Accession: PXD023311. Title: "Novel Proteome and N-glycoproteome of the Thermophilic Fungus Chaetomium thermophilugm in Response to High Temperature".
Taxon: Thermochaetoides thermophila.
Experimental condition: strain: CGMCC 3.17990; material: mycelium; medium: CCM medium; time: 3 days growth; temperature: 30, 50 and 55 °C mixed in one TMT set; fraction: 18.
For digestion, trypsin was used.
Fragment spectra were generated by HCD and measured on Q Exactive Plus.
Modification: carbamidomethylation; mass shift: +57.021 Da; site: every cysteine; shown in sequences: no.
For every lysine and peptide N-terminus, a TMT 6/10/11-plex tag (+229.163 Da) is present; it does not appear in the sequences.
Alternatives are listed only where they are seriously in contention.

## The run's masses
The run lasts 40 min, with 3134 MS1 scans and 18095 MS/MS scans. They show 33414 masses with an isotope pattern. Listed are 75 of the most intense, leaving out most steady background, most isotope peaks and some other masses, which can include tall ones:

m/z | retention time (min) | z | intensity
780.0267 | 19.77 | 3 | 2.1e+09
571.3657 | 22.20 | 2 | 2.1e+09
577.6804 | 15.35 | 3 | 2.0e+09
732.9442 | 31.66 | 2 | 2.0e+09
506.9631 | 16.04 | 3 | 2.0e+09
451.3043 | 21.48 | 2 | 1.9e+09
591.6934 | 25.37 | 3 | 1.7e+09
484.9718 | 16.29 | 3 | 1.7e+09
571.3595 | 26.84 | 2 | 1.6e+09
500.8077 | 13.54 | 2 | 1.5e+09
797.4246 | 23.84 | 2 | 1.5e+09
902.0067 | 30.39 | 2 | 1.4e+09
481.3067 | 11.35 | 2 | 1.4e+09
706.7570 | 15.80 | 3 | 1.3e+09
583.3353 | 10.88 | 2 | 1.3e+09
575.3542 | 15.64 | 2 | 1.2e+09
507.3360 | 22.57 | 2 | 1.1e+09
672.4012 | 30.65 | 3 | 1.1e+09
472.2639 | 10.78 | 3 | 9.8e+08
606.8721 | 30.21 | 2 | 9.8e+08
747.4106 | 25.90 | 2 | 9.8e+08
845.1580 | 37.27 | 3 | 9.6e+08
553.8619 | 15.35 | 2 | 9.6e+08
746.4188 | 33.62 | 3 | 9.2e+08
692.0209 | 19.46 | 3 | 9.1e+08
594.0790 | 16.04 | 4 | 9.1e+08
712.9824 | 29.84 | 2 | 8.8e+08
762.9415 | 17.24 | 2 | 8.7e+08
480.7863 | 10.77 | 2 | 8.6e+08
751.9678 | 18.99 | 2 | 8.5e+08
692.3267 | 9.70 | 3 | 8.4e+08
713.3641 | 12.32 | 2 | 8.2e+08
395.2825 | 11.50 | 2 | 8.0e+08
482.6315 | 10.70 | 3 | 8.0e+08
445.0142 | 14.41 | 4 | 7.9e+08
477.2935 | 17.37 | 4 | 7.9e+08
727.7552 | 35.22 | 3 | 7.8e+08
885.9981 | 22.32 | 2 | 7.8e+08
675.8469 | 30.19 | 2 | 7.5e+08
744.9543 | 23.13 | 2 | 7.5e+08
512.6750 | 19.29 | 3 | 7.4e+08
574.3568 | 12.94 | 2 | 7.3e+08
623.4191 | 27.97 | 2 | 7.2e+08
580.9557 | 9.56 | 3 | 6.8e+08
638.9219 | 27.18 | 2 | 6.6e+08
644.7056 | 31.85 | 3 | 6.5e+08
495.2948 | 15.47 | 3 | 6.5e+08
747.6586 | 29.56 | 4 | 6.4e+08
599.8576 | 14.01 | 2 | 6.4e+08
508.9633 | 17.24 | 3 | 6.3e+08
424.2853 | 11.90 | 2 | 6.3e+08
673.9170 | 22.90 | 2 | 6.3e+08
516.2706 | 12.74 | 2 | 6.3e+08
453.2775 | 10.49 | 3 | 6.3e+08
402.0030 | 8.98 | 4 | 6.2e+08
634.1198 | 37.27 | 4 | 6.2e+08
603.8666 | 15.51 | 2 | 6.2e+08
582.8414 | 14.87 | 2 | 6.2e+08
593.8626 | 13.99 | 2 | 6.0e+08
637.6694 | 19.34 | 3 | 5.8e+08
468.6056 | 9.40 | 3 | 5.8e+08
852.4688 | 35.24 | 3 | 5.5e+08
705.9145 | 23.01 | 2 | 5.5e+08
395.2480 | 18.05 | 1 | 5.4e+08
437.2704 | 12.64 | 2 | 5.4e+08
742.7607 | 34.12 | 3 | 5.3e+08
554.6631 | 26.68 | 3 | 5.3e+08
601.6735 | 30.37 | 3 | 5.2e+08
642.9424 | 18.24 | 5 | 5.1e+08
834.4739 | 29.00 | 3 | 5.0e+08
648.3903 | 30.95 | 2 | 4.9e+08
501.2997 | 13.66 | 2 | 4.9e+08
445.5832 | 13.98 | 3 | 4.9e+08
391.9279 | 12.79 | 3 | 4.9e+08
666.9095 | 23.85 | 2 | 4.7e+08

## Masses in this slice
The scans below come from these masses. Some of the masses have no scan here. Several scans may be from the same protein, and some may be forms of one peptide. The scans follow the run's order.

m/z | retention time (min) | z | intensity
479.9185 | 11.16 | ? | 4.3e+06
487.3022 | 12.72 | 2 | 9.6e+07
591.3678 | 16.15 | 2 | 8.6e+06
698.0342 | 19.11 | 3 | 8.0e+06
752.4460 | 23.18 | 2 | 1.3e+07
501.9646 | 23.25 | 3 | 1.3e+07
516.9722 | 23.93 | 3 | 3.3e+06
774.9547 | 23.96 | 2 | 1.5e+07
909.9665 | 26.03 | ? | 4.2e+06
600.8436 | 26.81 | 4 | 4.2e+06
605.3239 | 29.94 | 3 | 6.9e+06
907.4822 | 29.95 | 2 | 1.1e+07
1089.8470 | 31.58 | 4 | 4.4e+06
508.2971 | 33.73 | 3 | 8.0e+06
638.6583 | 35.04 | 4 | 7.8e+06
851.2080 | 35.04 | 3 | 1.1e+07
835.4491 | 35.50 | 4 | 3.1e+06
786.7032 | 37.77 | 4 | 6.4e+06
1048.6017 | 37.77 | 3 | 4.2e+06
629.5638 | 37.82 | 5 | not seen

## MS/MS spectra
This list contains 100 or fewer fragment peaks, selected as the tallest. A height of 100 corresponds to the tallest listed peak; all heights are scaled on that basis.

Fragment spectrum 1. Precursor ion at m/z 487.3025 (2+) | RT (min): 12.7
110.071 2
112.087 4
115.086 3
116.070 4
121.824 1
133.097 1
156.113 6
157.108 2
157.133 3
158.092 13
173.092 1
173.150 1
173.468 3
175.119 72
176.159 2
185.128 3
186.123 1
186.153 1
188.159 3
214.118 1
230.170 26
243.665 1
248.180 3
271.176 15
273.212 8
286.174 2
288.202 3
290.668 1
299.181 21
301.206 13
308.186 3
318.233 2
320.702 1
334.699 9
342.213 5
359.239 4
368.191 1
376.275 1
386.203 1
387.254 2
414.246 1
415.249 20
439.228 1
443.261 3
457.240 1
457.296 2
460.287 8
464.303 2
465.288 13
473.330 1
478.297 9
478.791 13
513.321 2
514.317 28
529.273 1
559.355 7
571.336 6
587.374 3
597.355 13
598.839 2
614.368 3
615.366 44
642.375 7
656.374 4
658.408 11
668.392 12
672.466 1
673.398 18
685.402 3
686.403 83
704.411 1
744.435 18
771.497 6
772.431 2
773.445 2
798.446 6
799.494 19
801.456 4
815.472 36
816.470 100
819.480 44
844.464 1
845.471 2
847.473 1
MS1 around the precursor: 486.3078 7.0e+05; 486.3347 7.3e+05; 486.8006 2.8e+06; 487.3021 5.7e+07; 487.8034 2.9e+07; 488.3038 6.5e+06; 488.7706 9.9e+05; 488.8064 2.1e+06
Plausible peptides:
* ANVTALR (secure)
Marked peaks: {"112.087": "imm R-NH3", "157.108": "y1-H2O", "157.133": "int AL-CO", "158.092": "y1-NH3", "173.092": "int TA", "175.119": "y1", "185.128": "int AL", "186.123": "int NV-CO", "214.118": "int NV", "230.170": "tag ion", "271.176": "y2-NH3", "273.212": "a1", "286.174": "int TAL", "288.202": "y2", "301.206": "b1", "342.213": "y3-NH3", "359.239": "y3", "386.203": "int NVTA", "387.254": "a2", "415.249": "b2", "443.261": "y4-NH3", "460.287": "y4", "478.297": "p-H2O++", "478.791": "p-NH3++", "514.317": "b3", "559.355": "y5", "587.374": "a4", "597.355": "b4-H2O", "615.366": "b4", "656.374": "y6-NH3", "658.408": "a5", "668.392": "b5-H2O", "673.398": "y6", "686.403": "b5"}

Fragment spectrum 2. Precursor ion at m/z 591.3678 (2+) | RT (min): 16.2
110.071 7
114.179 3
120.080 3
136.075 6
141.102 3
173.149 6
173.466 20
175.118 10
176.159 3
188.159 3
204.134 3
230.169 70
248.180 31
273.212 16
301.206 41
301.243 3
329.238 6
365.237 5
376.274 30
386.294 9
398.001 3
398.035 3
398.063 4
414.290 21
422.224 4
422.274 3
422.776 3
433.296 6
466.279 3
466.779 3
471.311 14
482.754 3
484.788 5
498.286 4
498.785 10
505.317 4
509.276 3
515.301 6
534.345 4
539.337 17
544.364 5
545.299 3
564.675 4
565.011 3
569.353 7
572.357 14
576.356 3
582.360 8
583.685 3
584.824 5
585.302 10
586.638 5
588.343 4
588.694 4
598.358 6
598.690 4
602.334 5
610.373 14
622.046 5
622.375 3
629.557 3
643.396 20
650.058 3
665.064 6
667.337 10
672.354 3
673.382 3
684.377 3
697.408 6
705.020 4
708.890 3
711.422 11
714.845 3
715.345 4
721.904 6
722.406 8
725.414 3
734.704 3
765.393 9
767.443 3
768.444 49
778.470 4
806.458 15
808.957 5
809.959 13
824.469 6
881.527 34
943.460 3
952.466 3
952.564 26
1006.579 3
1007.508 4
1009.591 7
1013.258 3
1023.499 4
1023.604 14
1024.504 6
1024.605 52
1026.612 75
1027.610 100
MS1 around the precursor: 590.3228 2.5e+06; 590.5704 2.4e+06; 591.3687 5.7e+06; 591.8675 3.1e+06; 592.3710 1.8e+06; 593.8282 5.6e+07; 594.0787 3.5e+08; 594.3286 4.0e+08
Plausible peptides:
* ALGTAYK (secure)
Marked peaks: {"136.075": "imm Y", "230.169": "tag ion", "273.212": "a1", "301.206": "b1", "376.274": "y1", "386.294": "a2", "414.290": "b2", "471.311": "b3", "539.337": "y2", "544.364": "a4", "572.357": "b4", "582.360": "p-H2O++", "610.373": "y3", "643.396": "b5", "711.422": "y4", "768.444": "y5", "806.458": "b6", "881.527": "y6"}

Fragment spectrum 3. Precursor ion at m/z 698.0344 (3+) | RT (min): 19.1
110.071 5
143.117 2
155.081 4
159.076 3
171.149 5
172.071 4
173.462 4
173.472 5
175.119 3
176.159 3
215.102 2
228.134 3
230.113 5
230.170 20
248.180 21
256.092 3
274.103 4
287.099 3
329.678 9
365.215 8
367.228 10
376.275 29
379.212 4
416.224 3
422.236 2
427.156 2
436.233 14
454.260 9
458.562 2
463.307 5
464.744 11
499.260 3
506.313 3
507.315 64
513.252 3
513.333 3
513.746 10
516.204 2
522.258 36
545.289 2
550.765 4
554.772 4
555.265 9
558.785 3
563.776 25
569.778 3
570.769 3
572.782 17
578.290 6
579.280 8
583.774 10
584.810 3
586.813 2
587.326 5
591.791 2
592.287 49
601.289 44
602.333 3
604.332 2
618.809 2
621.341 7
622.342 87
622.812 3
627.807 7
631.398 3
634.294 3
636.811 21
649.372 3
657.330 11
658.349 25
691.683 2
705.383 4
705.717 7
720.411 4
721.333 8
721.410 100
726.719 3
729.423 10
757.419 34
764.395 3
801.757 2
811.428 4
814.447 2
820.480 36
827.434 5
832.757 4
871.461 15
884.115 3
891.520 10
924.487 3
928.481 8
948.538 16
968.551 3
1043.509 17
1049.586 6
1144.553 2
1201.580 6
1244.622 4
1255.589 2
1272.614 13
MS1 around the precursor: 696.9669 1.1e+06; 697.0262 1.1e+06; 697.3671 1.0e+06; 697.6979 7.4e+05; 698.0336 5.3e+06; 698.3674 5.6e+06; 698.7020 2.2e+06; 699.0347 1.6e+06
Plausible peptides:
* HSFGVNGDTGAVVDMK (secure)
Marked peaks: {"110.071": "imm H", "159.076": "int TG", "172.071": "int NG", "215.102": "int VD", "228.134": "int GAV", "230.113": "int TGA", "230.170": "tag ion", "256.092": "int GDT-H2O", "274.103": "int GDT", "287.099": "int NGD", "329.678": "b4++", "367.228": "b1", "376.275": "y1", "379.212": "b5++", "436.233": "b6++", "454.260": "b2", "464.744": "b7++", "507.315": "y2", "513.252": "b8-H2O++", "513.746": "b8-NH3++", "522.258": "b8++", "563.776": "b9-H2O++", "572.782": "b9++", "592.287": "b10-H2O++", "601.289": "b10++", "604.332": "y3-H2O", "622.342": "y3", "627.807": "b11-H2O++", "636.811": "b11++", "658.349": "b4", "721.410": "y4", "729.423": "a5", "757.419": "b5", "820.480": "y5", "871.461": "b6", "891.520": "y6", "928.481": "b7", "948.538": "y7", "1043.509": "b8", "1049.586": "y8", "1144.553": "b9", "1201.580": "b10", "1244.622": "a11", "1255.589": "b11-NH3", "1272.614": "b11"}

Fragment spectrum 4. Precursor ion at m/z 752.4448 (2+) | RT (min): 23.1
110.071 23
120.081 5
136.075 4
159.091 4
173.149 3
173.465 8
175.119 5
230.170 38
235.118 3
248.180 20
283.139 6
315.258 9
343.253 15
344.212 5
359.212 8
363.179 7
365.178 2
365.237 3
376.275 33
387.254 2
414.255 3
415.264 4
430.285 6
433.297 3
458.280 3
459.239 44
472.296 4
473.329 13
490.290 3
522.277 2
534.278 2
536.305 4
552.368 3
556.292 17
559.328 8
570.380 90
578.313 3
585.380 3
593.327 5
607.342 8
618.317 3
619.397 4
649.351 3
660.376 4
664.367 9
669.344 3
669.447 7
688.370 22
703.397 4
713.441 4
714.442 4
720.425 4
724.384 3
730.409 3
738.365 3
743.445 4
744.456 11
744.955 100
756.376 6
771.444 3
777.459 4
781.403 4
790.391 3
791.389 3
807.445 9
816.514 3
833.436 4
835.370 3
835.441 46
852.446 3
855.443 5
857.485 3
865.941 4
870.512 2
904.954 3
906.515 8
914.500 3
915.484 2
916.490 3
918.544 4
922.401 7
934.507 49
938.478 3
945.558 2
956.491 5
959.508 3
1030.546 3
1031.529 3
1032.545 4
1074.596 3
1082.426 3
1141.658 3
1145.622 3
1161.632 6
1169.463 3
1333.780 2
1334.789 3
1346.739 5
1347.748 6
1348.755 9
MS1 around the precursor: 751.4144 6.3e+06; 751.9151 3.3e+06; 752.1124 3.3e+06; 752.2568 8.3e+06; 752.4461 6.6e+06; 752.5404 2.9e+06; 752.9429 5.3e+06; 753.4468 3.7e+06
Plausible peptides:
* ISEEFVPPK (secure)
Marked peaks: {"120.081": "imm F", "230.170": "tag ion", "315.258": "a1", "343.253": "b1", "376.275": "y1", "430.285": "b2", "473.329": "y2", "552.368": "y3-H2O", "559.328": "b3", "570.380": "y3", "660.376": "a4", "669.447": "y4", "688.370": "b4", "743.445": "p-H2O++", "807.445": "a5", "816.514": "y5", "835.441": "b5", "906.515": "a6", "916.490": "b6-H2O", "934.507": "b6", "945.558": "y6", "1074.596": "y7", "1161.632": "y8"}

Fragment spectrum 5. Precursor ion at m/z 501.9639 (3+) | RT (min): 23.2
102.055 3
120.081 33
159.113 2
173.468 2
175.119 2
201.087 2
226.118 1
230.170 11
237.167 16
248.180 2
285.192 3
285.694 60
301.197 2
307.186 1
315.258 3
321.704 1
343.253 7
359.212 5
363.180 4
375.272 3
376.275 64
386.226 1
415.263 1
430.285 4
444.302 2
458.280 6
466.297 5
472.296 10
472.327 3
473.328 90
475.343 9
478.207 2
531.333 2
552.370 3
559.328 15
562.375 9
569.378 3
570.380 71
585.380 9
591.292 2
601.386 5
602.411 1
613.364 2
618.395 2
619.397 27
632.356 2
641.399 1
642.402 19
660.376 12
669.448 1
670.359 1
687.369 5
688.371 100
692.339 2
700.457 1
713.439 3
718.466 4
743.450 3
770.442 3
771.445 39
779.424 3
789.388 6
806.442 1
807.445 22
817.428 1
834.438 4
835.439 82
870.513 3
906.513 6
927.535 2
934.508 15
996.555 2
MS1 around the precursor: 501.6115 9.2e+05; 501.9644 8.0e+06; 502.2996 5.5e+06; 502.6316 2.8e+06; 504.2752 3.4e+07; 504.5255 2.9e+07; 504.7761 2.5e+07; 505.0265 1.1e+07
The same neutral mass as scan 4, at another charge and at about the same time. Recurring here: scan 4's b3, b4, b5, b6, y1, y2, y3 and y4.
Plausible peptides:
* ISEEFVPPK (secure)
Marked peaks: {"102.055": "imm E", "120.081": "imm F", "230.170": "tag ion", "237.167": "y2++", "285.694": "y3++", "315.258": "a1", "343.253": "b1", "376.275": "y1", "430.285": "b2", "473.328": "y2", "531.333": "a3", "552.370": "y3-H2O", "559.328": "b3", "570.380": "y3", "660.376": "a4", "669.448": "y4", "670.359": "b4-H2O", "688.371": "b4", "807.445": "a5", "817.428": "b5-H2O", "835.439": "b5", "906.513": "a6", "934.508": "b6"}

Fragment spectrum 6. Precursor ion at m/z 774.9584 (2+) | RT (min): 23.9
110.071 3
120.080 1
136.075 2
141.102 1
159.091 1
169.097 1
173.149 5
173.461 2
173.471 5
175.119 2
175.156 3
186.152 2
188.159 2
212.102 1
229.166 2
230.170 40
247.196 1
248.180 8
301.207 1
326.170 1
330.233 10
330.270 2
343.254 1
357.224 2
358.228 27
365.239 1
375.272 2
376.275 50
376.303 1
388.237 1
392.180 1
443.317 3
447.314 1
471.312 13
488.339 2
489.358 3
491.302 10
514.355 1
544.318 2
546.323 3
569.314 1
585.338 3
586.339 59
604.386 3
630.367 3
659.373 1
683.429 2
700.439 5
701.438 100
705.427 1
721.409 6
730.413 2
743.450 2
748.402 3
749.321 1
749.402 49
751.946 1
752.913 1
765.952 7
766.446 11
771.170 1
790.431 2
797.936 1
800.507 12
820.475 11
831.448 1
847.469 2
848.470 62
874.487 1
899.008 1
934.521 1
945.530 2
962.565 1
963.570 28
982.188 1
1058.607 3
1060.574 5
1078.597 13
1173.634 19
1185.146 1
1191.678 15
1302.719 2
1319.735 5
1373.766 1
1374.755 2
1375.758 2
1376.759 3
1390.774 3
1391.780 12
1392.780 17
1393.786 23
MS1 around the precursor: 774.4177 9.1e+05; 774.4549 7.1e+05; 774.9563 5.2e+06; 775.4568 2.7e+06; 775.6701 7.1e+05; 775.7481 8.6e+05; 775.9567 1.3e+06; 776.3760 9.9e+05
Plausible peptides:
* QLDYVPLDK (probable)
Marked peaks: {"136.075": "imm Y", "230.170": "tag ion", "326.170": "int PLD", "330.233": "a1", "358.228": "b1", "376.275": "y1", "392.180": "int LDY", "443.317": "a2", "471.312": "b2", "491.302": "y2", "569.314": "b3-NH3", "586.339": "b3", "604.386": "y3", "683.429": "y4-H2O", "701.438": "y4", "721.409": "a4", "749.402": "b4", "765.952": "p-H2O++", "766.446": "p-NH3++", "800.507": "y5", "820.475": "a5", "831.448": "b5-NH3", "848.470": "b5", "945.530": "b6", "963.570": "y6", "1058.607": "b7", "1078.597": "y7", "1173.634": "b8", "1191.678": "y8"}

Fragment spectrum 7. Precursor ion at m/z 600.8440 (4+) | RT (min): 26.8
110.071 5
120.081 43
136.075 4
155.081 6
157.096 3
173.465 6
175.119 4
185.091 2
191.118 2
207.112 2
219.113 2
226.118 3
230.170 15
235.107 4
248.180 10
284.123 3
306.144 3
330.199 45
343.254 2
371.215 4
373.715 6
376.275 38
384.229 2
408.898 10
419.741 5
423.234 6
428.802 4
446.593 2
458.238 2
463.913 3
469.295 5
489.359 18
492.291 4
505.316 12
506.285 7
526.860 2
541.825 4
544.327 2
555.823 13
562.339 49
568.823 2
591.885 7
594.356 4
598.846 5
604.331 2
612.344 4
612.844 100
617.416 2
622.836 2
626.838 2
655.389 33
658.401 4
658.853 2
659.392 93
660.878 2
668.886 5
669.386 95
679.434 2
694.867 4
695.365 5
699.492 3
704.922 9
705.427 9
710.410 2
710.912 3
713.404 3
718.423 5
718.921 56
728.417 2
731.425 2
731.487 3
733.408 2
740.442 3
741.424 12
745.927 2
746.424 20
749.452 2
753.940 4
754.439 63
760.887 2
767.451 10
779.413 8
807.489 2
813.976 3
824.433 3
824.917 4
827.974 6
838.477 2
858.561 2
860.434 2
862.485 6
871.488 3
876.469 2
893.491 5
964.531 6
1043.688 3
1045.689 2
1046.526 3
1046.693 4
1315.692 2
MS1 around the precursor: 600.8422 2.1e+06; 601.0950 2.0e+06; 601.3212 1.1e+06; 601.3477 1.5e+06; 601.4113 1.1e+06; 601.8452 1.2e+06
Plausible peptides:
* RFPHPFVNLVAFSPGEK (secure)
Marked peaks: {"110.071": "imm H", "120.081": "imm F", "155.081": "int PG", "157.096": "int SP-CO", "185.091": "int SP", "191.118": "int AF-CO", "207.112": "int FS-CO", "219.113": "int AF", "230.170": "tag ion", "235.107": "int FS", "284.123": "int PGE", "306.144": "int AFS", "330.199": "y4++", "373.715": "y5++", "376.275": "y1", "384.229": "b4++", "408.898": "b8+++", "446.593": "b9+++", "458.238": "int PFVN", "505.316": "y2", "506.285": "b6++", "544.327": "y3-H2O", "555.823": "b7++", "562.339": "y3", "604.331": "b8-NH3++", "612.844": "b8++", "659.392": "y4", "660.878": "b9-NH3++", "669.386": "b9++", "710.410": "b10-NH3++", "710.912": "b10-NH3++ isotope", "718.921": "b10++", "728.417": "y5-H2O", "745.927": "b11-NH3++", "746.424": "y5", "754.439": "b11++", "767.451": "b4", "827.974": "b12++", "862.485": "b13-H2O++", "871.488": "b13++", "876.469": "y6-NH3", "893.491": "y6", "964.531": "y7"}

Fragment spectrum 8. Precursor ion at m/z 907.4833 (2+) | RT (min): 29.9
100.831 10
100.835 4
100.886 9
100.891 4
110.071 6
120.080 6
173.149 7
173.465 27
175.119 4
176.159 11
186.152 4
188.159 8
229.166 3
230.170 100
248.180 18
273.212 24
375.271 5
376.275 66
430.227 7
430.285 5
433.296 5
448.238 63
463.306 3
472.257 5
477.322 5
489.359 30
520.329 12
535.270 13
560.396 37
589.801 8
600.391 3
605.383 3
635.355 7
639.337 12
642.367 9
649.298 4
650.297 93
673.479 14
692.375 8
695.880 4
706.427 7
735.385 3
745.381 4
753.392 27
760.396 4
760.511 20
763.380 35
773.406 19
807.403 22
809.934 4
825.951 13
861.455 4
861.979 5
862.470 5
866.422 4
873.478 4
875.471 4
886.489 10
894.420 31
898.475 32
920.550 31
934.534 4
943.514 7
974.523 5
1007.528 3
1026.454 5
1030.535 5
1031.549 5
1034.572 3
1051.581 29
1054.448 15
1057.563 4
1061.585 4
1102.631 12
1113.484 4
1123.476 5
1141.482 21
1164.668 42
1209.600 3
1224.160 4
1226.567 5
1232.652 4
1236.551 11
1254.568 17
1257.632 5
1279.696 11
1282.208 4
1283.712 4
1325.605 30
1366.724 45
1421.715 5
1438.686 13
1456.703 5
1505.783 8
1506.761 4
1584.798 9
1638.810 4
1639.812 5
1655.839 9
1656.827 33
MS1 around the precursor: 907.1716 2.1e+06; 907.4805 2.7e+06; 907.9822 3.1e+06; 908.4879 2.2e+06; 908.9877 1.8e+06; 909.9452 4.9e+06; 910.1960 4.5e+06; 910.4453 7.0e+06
Plausible peptides:
* W[Dioxidation]SDLMCSLALK (probable)
Marked peaks: {"230.170": "tag ion", "376.275": "y1", "448.238": "b1", "489.359": "y2", "535.270": "b2", "560.396": "y3", "650.297": "b3", "673.479": "y4", "735.385": "a4", "760.511": "y5", "763.380": "b4", "866.422": "a5", "894.420": "b5", "898.475": "p-H2O++", "920.550": "y6", "1026.454": "a6", "1051.581": "y7", "1054.448": "b6", "1113.484": "a7", "1123.476": "b7-H2O", "1141.482": "b7", "1164.668": "y8", "1226.567": "a8", "1236.551": "b8-H2O", "1254.568": "b8", "1279.696": "y9", "1325.605": "b9", "1366.724": "y10", "1438.686": "b10"}

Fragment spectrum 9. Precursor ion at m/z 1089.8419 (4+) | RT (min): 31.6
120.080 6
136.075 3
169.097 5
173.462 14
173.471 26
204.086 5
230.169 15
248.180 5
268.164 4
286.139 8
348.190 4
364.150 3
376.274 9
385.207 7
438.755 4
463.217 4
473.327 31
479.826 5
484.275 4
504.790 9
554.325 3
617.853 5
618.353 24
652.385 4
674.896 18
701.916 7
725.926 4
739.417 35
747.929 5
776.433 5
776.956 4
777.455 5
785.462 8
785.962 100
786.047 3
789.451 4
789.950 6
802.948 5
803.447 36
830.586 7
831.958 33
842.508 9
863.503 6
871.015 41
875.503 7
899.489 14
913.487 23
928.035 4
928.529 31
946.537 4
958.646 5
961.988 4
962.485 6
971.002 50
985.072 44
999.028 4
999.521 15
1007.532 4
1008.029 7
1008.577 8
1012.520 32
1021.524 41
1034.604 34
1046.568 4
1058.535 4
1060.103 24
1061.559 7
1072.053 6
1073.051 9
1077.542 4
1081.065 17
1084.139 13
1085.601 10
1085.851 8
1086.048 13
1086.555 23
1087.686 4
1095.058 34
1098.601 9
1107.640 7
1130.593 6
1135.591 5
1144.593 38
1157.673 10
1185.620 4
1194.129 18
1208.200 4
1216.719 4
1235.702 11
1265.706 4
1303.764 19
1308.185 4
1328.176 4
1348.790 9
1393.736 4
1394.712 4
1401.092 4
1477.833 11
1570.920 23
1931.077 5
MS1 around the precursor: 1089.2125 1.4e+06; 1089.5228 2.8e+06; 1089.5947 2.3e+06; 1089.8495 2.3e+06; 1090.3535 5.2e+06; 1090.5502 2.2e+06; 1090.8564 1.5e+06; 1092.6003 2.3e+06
Plausible peptides:
* EKYEVQLEQGYDTFVVIDGLPAVSEEQKPK selected as M+1 (probable)
Marked peaks: {"120.080": "imm F", "136.075": "imm Y", "169.097": "int PA", "230.169": "tag ion", "268.164": "int GLP", "286.139": "int IDG", "348.190": "int TFV", "364.150": "int DTF", "376.274": "y1", "385.207": "int VIDG", "463.217": "int DTFV", "473.327": "y2", "479.826": "y4++", "504.790": "b4++", "554.325": "b5++", "618.353": "b6++", "652.385": "y7++", "674.896": "b7++", "701.916": "y8++", "739.417": "b8++", "776.956": "y10-H2O++", "777.455": "y10-NH3++", "785.962": "y10++", "803.447": "b9++", "830.586": "y3", "831.958": "b10++", "842.508": "y11++", "871.015": "y12++", "913.487": "b11++", "928.529": "y13++", "958.646": "y4", "961.988": "b12-H2O++", "962.485": "b12-NH3++", "971.002": "b12++", "985.072": "y14++", "1008.577": "b4", "1012.520": "b13-H2O++", "1021.524": "b13++", "1034.604": "y15++", "1084.139": "y16++", "1086.048": "b14-H2O++", "1086.555": "b14-NH3++", "1087.686": "y5", "1095.058": "b14++", "1107.640": "b5", "1135.591": "b15-H2O++", "1144.593": "b15++", "1157.673": "y17++", "1185.620": "b16-NH3++", "1194.129": "b16++", "1208.200": "y18++", "1216.719": "y6", "1235.702": "b6", "1265.706": "y19++", "1303.764": "y7", "1308.185": "b18++", "1328.176": "b19-NH3++", "1348.790": "b7", "1477.833": "b8", "1570.920": "y10"}

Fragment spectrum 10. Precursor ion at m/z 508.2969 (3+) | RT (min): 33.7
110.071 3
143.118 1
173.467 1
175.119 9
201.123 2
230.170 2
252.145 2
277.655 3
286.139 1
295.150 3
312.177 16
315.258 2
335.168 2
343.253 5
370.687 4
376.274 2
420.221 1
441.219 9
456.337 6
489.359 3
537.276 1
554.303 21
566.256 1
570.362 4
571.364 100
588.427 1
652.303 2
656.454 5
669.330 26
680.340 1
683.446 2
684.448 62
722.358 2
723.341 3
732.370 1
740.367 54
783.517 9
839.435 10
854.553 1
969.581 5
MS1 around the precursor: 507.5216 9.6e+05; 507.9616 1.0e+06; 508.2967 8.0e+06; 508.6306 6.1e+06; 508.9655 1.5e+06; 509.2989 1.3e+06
Plausible peptides:
* ILDIVADLEHR (secure)
Marked peaks: {"110.071": "imm H", "175.119": "y1", "230.170": "tag ion", "277.655": "y4++", "286.139": "int VAD", "295.150": "y2-NH3", "312.177": "y2", "315.258": "a1", "335.168": "y5++", "343.253": "b1", "370.687": "y6++", "420.221": "y7++", "441.219": "y3", "456.337": "b2", "537.276": "y4-NH3", "554.303": "y4", "571.364": "b3", "652.303": "y5-NH3", "656.454": "a4", "669.330": "y5", "684.448": "b4", "722.358": "y6-H2O", "723.341": "y6-NH3", "740.367": "y6", "783.517": "b5", "839.435": "y7", "854.553": "b6", "969.581": "b7"}

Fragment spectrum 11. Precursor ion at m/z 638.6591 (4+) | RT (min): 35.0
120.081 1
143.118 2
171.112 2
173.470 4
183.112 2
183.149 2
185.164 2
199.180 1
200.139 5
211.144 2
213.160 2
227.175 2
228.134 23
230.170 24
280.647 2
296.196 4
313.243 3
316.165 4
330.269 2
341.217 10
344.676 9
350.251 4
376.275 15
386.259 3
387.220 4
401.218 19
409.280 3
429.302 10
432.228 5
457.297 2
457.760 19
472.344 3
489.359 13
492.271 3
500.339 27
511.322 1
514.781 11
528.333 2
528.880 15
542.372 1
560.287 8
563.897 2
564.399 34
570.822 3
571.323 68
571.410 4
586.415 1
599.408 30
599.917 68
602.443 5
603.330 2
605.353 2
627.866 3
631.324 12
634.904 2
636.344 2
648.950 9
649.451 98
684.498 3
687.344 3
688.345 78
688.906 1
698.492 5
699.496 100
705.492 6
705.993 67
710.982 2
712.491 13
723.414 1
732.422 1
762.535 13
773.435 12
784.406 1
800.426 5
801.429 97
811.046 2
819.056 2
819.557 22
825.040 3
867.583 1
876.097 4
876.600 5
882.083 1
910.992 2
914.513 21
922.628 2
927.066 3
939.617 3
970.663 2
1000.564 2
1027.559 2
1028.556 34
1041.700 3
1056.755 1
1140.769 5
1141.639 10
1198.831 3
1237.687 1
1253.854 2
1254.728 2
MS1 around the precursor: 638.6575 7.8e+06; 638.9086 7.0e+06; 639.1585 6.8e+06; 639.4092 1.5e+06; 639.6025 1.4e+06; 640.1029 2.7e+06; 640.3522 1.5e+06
Plausible peptides:
* SDQAGILNLLVAAKPLLK (secure)
Marked peaks: {"143.118": "int GI-CO", "171.112": "int GI", "183.149": "int PL-CO", "185.164": "int LV-CO", "199.180": "int IL-CO", "200.139": "int LN-CO", "211.144": "int PL", "213.160": "int LV", "227.175": "int IL", "228.134": "int LN", "230.170": "tag ion", "341.217": "int ILN", "350.251": "y4++", "376.275": "y1", "429.302": "int AK", "432.228": "b2", "489.359": "y2", "500.339": "int AAK", "528.880": "y5++", "560.287": "b3", "564.399": "y6++", "599.408": "int VAAK", "599.917": "y7++", "602.443": "y3", "603.330": "a4", "631.324": "b4", "649.451": "y8++", "688.345": "b5", "699.496": "y4", "705.993": "y9++", "762.535": "y10++", "773.435": "a6", "784.406": "b6-NH3", "801.429": "b6", "811.046": "y11-NH3++", "819.557": "y11++", "867.583": "y12-NH3++", "876.097": "y12++", "876.600": "y12++ isotope", "914.513": "b7", "927.066": "b14++", "1000.564": "a8", "1028.556": "b8", "1056.755": "y5", "1141.639": "b9", "1198.831": "y7", "1237.687": "b10-NH3", "1254.728": "b10"}

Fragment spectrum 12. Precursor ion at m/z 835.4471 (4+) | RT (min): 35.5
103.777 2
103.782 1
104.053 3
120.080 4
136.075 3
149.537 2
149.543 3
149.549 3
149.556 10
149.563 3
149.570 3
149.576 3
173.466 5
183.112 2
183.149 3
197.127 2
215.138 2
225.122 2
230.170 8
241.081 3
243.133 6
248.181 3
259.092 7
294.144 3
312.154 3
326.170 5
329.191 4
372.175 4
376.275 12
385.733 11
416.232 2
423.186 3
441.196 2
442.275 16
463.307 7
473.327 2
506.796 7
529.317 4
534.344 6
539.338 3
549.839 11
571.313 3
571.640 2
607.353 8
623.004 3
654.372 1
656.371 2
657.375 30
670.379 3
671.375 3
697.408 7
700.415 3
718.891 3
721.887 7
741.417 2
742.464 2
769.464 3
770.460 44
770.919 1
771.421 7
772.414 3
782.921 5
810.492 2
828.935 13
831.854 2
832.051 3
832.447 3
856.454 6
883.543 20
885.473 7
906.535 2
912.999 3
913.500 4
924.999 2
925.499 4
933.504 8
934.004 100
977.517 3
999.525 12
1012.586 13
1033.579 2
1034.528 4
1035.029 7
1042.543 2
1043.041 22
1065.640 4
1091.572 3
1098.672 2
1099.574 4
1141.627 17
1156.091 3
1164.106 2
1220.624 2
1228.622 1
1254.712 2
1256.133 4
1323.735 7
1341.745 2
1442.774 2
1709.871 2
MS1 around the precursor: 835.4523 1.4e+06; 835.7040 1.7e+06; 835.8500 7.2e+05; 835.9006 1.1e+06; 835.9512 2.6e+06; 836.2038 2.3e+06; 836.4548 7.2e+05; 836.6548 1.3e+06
Plausible peptides:
* DALQIIEEISMPIDVNDDKAMYK (secure)
Marked peaks: {"104.053": "imm M", "136.075": "imm Y", "215.138": "int IE-CO", "225.122": "int IE-H2O", "230.170": "tag ion", "241.081": "int EE-H2O", "243.133": "int IE", "259.092": "int EE", "326.170": "int PID", "372.175": "int IEE", "376.275": "y1", "416.232": "b2", "529.317": "b3", "539.338": "y2", "549.839": "y5++", "607.353": "y6++", "623.004": "y12+++", "657.375": "b4", "670.379": "y3", "721.887": "y8++", "741.417": "y4", "742.464": "a5", "770.460": "b5", "771.421": "y9++", "828.935": "y10++", "883.543": "b6", "885.473": "y11++", "924.999": "y12-H2O++", "925.499": "y12-H2O++ isotope", "934.004": "y12++", "999.525": "y13++", "1012.586": "b7", "1034.528": "y14-NH3++", "1035.029": "y14-NH3++ isotope", "1043.041": "y14++", "1098.672": "y5", "1099.574": "y15++", "1141.627": "b8", "1164.106": "y16++", "1228.622": "y17++", "1254.712": "b9", "1323.735": "b10-H2O", "1341.745": "b10", "1442.774": "y8"}

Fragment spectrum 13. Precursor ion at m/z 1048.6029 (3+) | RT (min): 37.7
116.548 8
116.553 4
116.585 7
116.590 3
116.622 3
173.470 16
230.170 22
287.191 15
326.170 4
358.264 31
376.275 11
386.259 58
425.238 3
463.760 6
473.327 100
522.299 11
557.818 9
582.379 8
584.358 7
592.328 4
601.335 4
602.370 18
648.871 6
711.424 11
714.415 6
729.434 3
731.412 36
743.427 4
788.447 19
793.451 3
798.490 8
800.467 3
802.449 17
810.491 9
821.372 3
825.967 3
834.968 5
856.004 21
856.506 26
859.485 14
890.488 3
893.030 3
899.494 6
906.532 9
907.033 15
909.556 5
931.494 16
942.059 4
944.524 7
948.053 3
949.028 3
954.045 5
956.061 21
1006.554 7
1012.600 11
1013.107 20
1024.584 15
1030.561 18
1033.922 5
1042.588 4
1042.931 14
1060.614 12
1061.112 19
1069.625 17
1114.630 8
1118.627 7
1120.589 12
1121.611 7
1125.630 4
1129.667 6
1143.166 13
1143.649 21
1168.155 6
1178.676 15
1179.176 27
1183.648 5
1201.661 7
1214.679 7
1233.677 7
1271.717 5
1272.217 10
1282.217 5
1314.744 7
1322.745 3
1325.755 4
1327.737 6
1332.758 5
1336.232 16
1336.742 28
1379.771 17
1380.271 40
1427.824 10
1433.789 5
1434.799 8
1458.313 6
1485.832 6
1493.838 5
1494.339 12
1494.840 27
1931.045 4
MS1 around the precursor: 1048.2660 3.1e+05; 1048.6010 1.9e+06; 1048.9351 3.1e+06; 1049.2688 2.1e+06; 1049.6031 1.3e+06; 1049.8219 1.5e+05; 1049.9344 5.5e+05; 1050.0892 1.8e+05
Plausible peptides:
* GVPVEVVDTIKDTVINFAWEPK (secure)
Marked peaks: {"230.170": "tag ion", "287.191": "b1", "326.170": "int PVE", "358.264": "a2", "376.275": "y1", "386.259": "b2", "425.238": "int VPVE", "473.327": "y2", "582.379": "b4", "584.358": "y3-H2O", "602.370": "y3", "711.424": "b5", "788.447": "y4", "798.490": "b11++", "810.491": "b6", "856.004": "b12++", "856.506": "b12++ isotope", "859.485": "y5", "906.532": "b13++", "907.033": "b13++ isotope", "909.556": "b7", "956.061": "b14++", "1006.554": "y6", "1012.600": "b15++", "1013.107": "b15++ isotope", "1024.584": "b8", "1042.588": "p-H2O+++", "1042.931": "p-NH3+++", "1060.614": "y14++", "1061.112": "b16-NH3++", "1069.625": "b16++", "1120.589": "y7", "1125.630": "b9", "1143.166": "b17++", "1178.676": "b18++", "1179.176": "b18++ isotope", "1233.677": "y8", "1271.717": "b19++", "1272.217": "b19++ isotope", "1314.744": "y9-H2O", "1332.758": "y9", "1336.232": "b20++", "1336.742": "b20++ isotope", "1379.771": "y20++", "1380.271": "y20++ isotope", "1433.789": "y10"}

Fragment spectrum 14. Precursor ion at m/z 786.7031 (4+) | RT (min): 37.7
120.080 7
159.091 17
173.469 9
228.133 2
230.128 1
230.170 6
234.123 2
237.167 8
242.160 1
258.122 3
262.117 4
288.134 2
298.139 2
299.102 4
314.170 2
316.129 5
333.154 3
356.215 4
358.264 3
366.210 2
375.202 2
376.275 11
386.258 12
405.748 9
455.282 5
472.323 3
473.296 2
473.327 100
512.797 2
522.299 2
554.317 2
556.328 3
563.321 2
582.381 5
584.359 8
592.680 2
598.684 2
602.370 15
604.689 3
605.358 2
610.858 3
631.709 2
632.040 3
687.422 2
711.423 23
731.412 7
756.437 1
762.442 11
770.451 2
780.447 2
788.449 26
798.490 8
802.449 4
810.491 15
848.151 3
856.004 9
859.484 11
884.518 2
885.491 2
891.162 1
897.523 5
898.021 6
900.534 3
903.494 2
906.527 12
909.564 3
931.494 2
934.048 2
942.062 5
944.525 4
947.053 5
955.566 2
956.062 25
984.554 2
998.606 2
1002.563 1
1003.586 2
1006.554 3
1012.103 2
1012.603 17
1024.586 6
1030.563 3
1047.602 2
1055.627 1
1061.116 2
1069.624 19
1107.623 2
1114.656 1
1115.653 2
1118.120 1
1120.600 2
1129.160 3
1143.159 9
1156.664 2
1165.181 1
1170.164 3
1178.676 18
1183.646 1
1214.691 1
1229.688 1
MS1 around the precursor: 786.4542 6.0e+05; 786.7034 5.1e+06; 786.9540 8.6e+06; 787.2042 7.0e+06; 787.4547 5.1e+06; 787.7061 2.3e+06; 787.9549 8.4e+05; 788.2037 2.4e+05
The same neutral mass as scan 13, in a different charge state and at about the same time. Shared peaks include scan 13's b18++, y1, y2, y3, y4, y5, y6 and y7.
Plausible peptides:
* GVPVEVVDTIKDTVINFAWEPK (secure)
Marked peaks: {"120.080": "imm F", "159.091": "imm W", "228.133": "int IN", "230.128": "int AW-CO", "230.170": "tag ion", "234.123": "int NF-CO", "237.167": "y2++", "258.122": "int AW", "262.117": "int NF", "288.134": "int WE-CO", "314.170": "int VVD", "316.129": "int WE", "333.154": "int NFA", "358.264": "a2", "375.202": "int INF", "376.275": "y1", "386.258": "b2", "473.327": "y2", "582.381": "b4", "584.359": "y3-H2O", "602.370": "y3", "687.422": "int DTIK", "711.423": "b5", "788.449": "y4", "798.490": "b11++", "810.491": "b6", "856.004": "b12++", "859.484": "y5", "897.523": "b13-H2O++", "898.021": "b13-NH3++", "906.527": "b13++", "909.564": "b7", "947.053": "b14-H2O++", "956.062": "b14++", "1006.554": "y6", "1012.603": "b15++", "1024.586": "b8", "1061.116": "b16-NH3++", "1069.624": "b16++", "1107.623": "b9-H2O", "1118.120": "y15++", "1120.600": "y7", "1143.159": "b17++", "1170.164": "b18-NH3++", "1178.676": "b18++"}

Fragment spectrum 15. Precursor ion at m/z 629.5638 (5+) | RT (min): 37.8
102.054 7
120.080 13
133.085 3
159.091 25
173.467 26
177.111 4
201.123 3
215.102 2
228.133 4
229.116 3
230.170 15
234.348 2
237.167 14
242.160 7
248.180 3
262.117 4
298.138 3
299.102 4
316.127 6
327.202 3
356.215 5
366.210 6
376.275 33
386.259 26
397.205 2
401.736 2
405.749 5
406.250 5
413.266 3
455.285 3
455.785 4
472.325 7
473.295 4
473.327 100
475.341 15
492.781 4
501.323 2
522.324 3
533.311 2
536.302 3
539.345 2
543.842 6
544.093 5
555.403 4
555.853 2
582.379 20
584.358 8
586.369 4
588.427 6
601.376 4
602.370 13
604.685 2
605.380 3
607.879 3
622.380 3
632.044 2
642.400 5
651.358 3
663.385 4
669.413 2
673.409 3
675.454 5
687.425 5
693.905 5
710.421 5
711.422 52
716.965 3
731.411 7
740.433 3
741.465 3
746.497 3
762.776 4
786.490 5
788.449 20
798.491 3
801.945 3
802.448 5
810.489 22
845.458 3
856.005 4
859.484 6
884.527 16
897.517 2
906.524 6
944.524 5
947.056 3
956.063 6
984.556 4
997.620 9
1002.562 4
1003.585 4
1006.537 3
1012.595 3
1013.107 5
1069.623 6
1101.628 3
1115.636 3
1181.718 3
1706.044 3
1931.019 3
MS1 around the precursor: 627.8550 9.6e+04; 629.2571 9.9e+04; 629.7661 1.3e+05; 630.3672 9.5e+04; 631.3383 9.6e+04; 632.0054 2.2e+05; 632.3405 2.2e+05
The same neutral mass as scan 14, in a different charge state and at about the same time. Shared peaks include that scan's b15++, b16++, y1, y2, y2++, y3, y4 and y5.
Plausible peptides:
* GVPVEVVDTIKDTVINFAWEPK (secure)
Marked peaks: {"102.054": "imm E", "120.080": "imm F", "159.091": "imm W", "201.123": "int TV", "215.102": "int VD", "228.133": "int IN", "229.116": "int VE", "230.170": "tag ion", "237.167": "y2++", "262.117": "int NF", "316.127": "int WE", "327.202": "int VIN", "376.275": "y1", "386.259": "b2", "473.295": "int KD", "473.327": "y2", "582.379": "b4", "584.358": "y3-H2O", "602.370": "y3", "673.409": "int KDTV", "687.425": "int DTIK", "711.422": "b5", "788.449": "y4", "798.491": "b11++", "810.489": "b6", "856.005": "b12++", "859.484": "y5", "897.517": "b13-H2O++", "906.524": "b13++", "947.056": "b14-H2O++", "956.063": "b14++", "1012.595": "b15++", "1069.623": "b16++"}

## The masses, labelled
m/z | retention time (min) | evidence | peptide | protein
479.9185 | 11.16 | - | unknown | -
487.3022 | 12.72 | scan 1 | ANVTALR | T-complex protein 1 subunit gamma (G0RZC0)
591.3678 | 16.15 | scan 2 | ALGTAYK | 40S ribosomal protein s23-like protein (G0RY17)
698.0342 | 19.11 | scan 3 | HSFGVNGDTGAVVDMK | T-complex protein 1 subunit gamma (G0RZC0)
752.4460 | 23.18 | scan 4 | ISEEFVPPK | PRT1
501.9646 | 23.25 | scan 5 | ISEEFVPPK | PRT1
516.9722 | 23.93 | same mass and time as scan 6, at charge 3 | QLDYVPLDK | PRT1
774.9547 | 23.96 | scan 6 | QLDYVPLDK | PRT1
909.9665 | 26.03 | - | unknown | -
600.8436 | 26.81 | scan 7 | RFPHPFVNLVAFSPGEK | PRT1
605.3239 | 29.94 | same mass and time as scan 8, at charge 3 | W[Dioxidation]SDLMCSLALK | T-complex protein 1 subunit gamma (G0RZC0)
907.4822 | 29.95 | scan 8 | W[Dioxidation]SDLMCSLALK | T-complex protein 1 subunit gamma (G0RZC0)
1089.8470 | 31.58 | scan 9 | EKYEVQLEQGYDTFVVIDGLPAVSEEQKPK selected as M+1 | PRT1
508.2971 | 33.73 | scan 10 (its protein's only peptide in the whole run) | ILDIVADLEHR | Putative complex I protein (G0SDL6) (rests on one peptide)
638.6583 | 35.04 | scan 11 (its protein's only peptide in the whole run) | SDQAGILNLLVAAKPLLK | MYND-type domain-containing protein (G0S2W8) (rests on one peptide)
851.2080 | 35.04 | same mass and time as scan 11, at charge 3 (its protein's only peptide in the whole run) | SDQAGILNLLVAAKPLLK | MYND-type domain-containing protein (G0S2W8) (rests on one peptide)
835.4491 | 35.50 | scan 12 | DALQIIEEISMPIDVNDDKAMYK | T-complex protein 1 subunit gamma (G0RZC0)
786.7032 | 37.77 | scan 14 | GVPVEVVDTIKDTVINFAWEPK | PRT1
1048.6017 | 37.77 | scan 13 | GVPVEVVDTIKDTVINFAWEPK | PRT1
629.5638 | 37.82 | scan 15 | GVPVEVVDTIKDTVINFAWEPK | PRT1

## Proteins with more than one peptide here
- Scans 1, 3, 8 and 12: 4 peptides of T-complex protein 1 subunit gamma (CTHT_0002430, G0RZC0, Chaetomium thermophilum). These scans cover residues 154-176, 190-200, 329-335 and 497-512 of its 562 residues.
- Scans 4, 5, 6, 7, 9, 13, 14 and 15: 5 peptides of Eukaryotic translation initiation factor 3 subunit B (PRT1, G0RXS6, Chaetomium thermophilum). These scans cover residues 30-59, 109-117, 138-146, 234-250 and 452-473 of its 746 residues.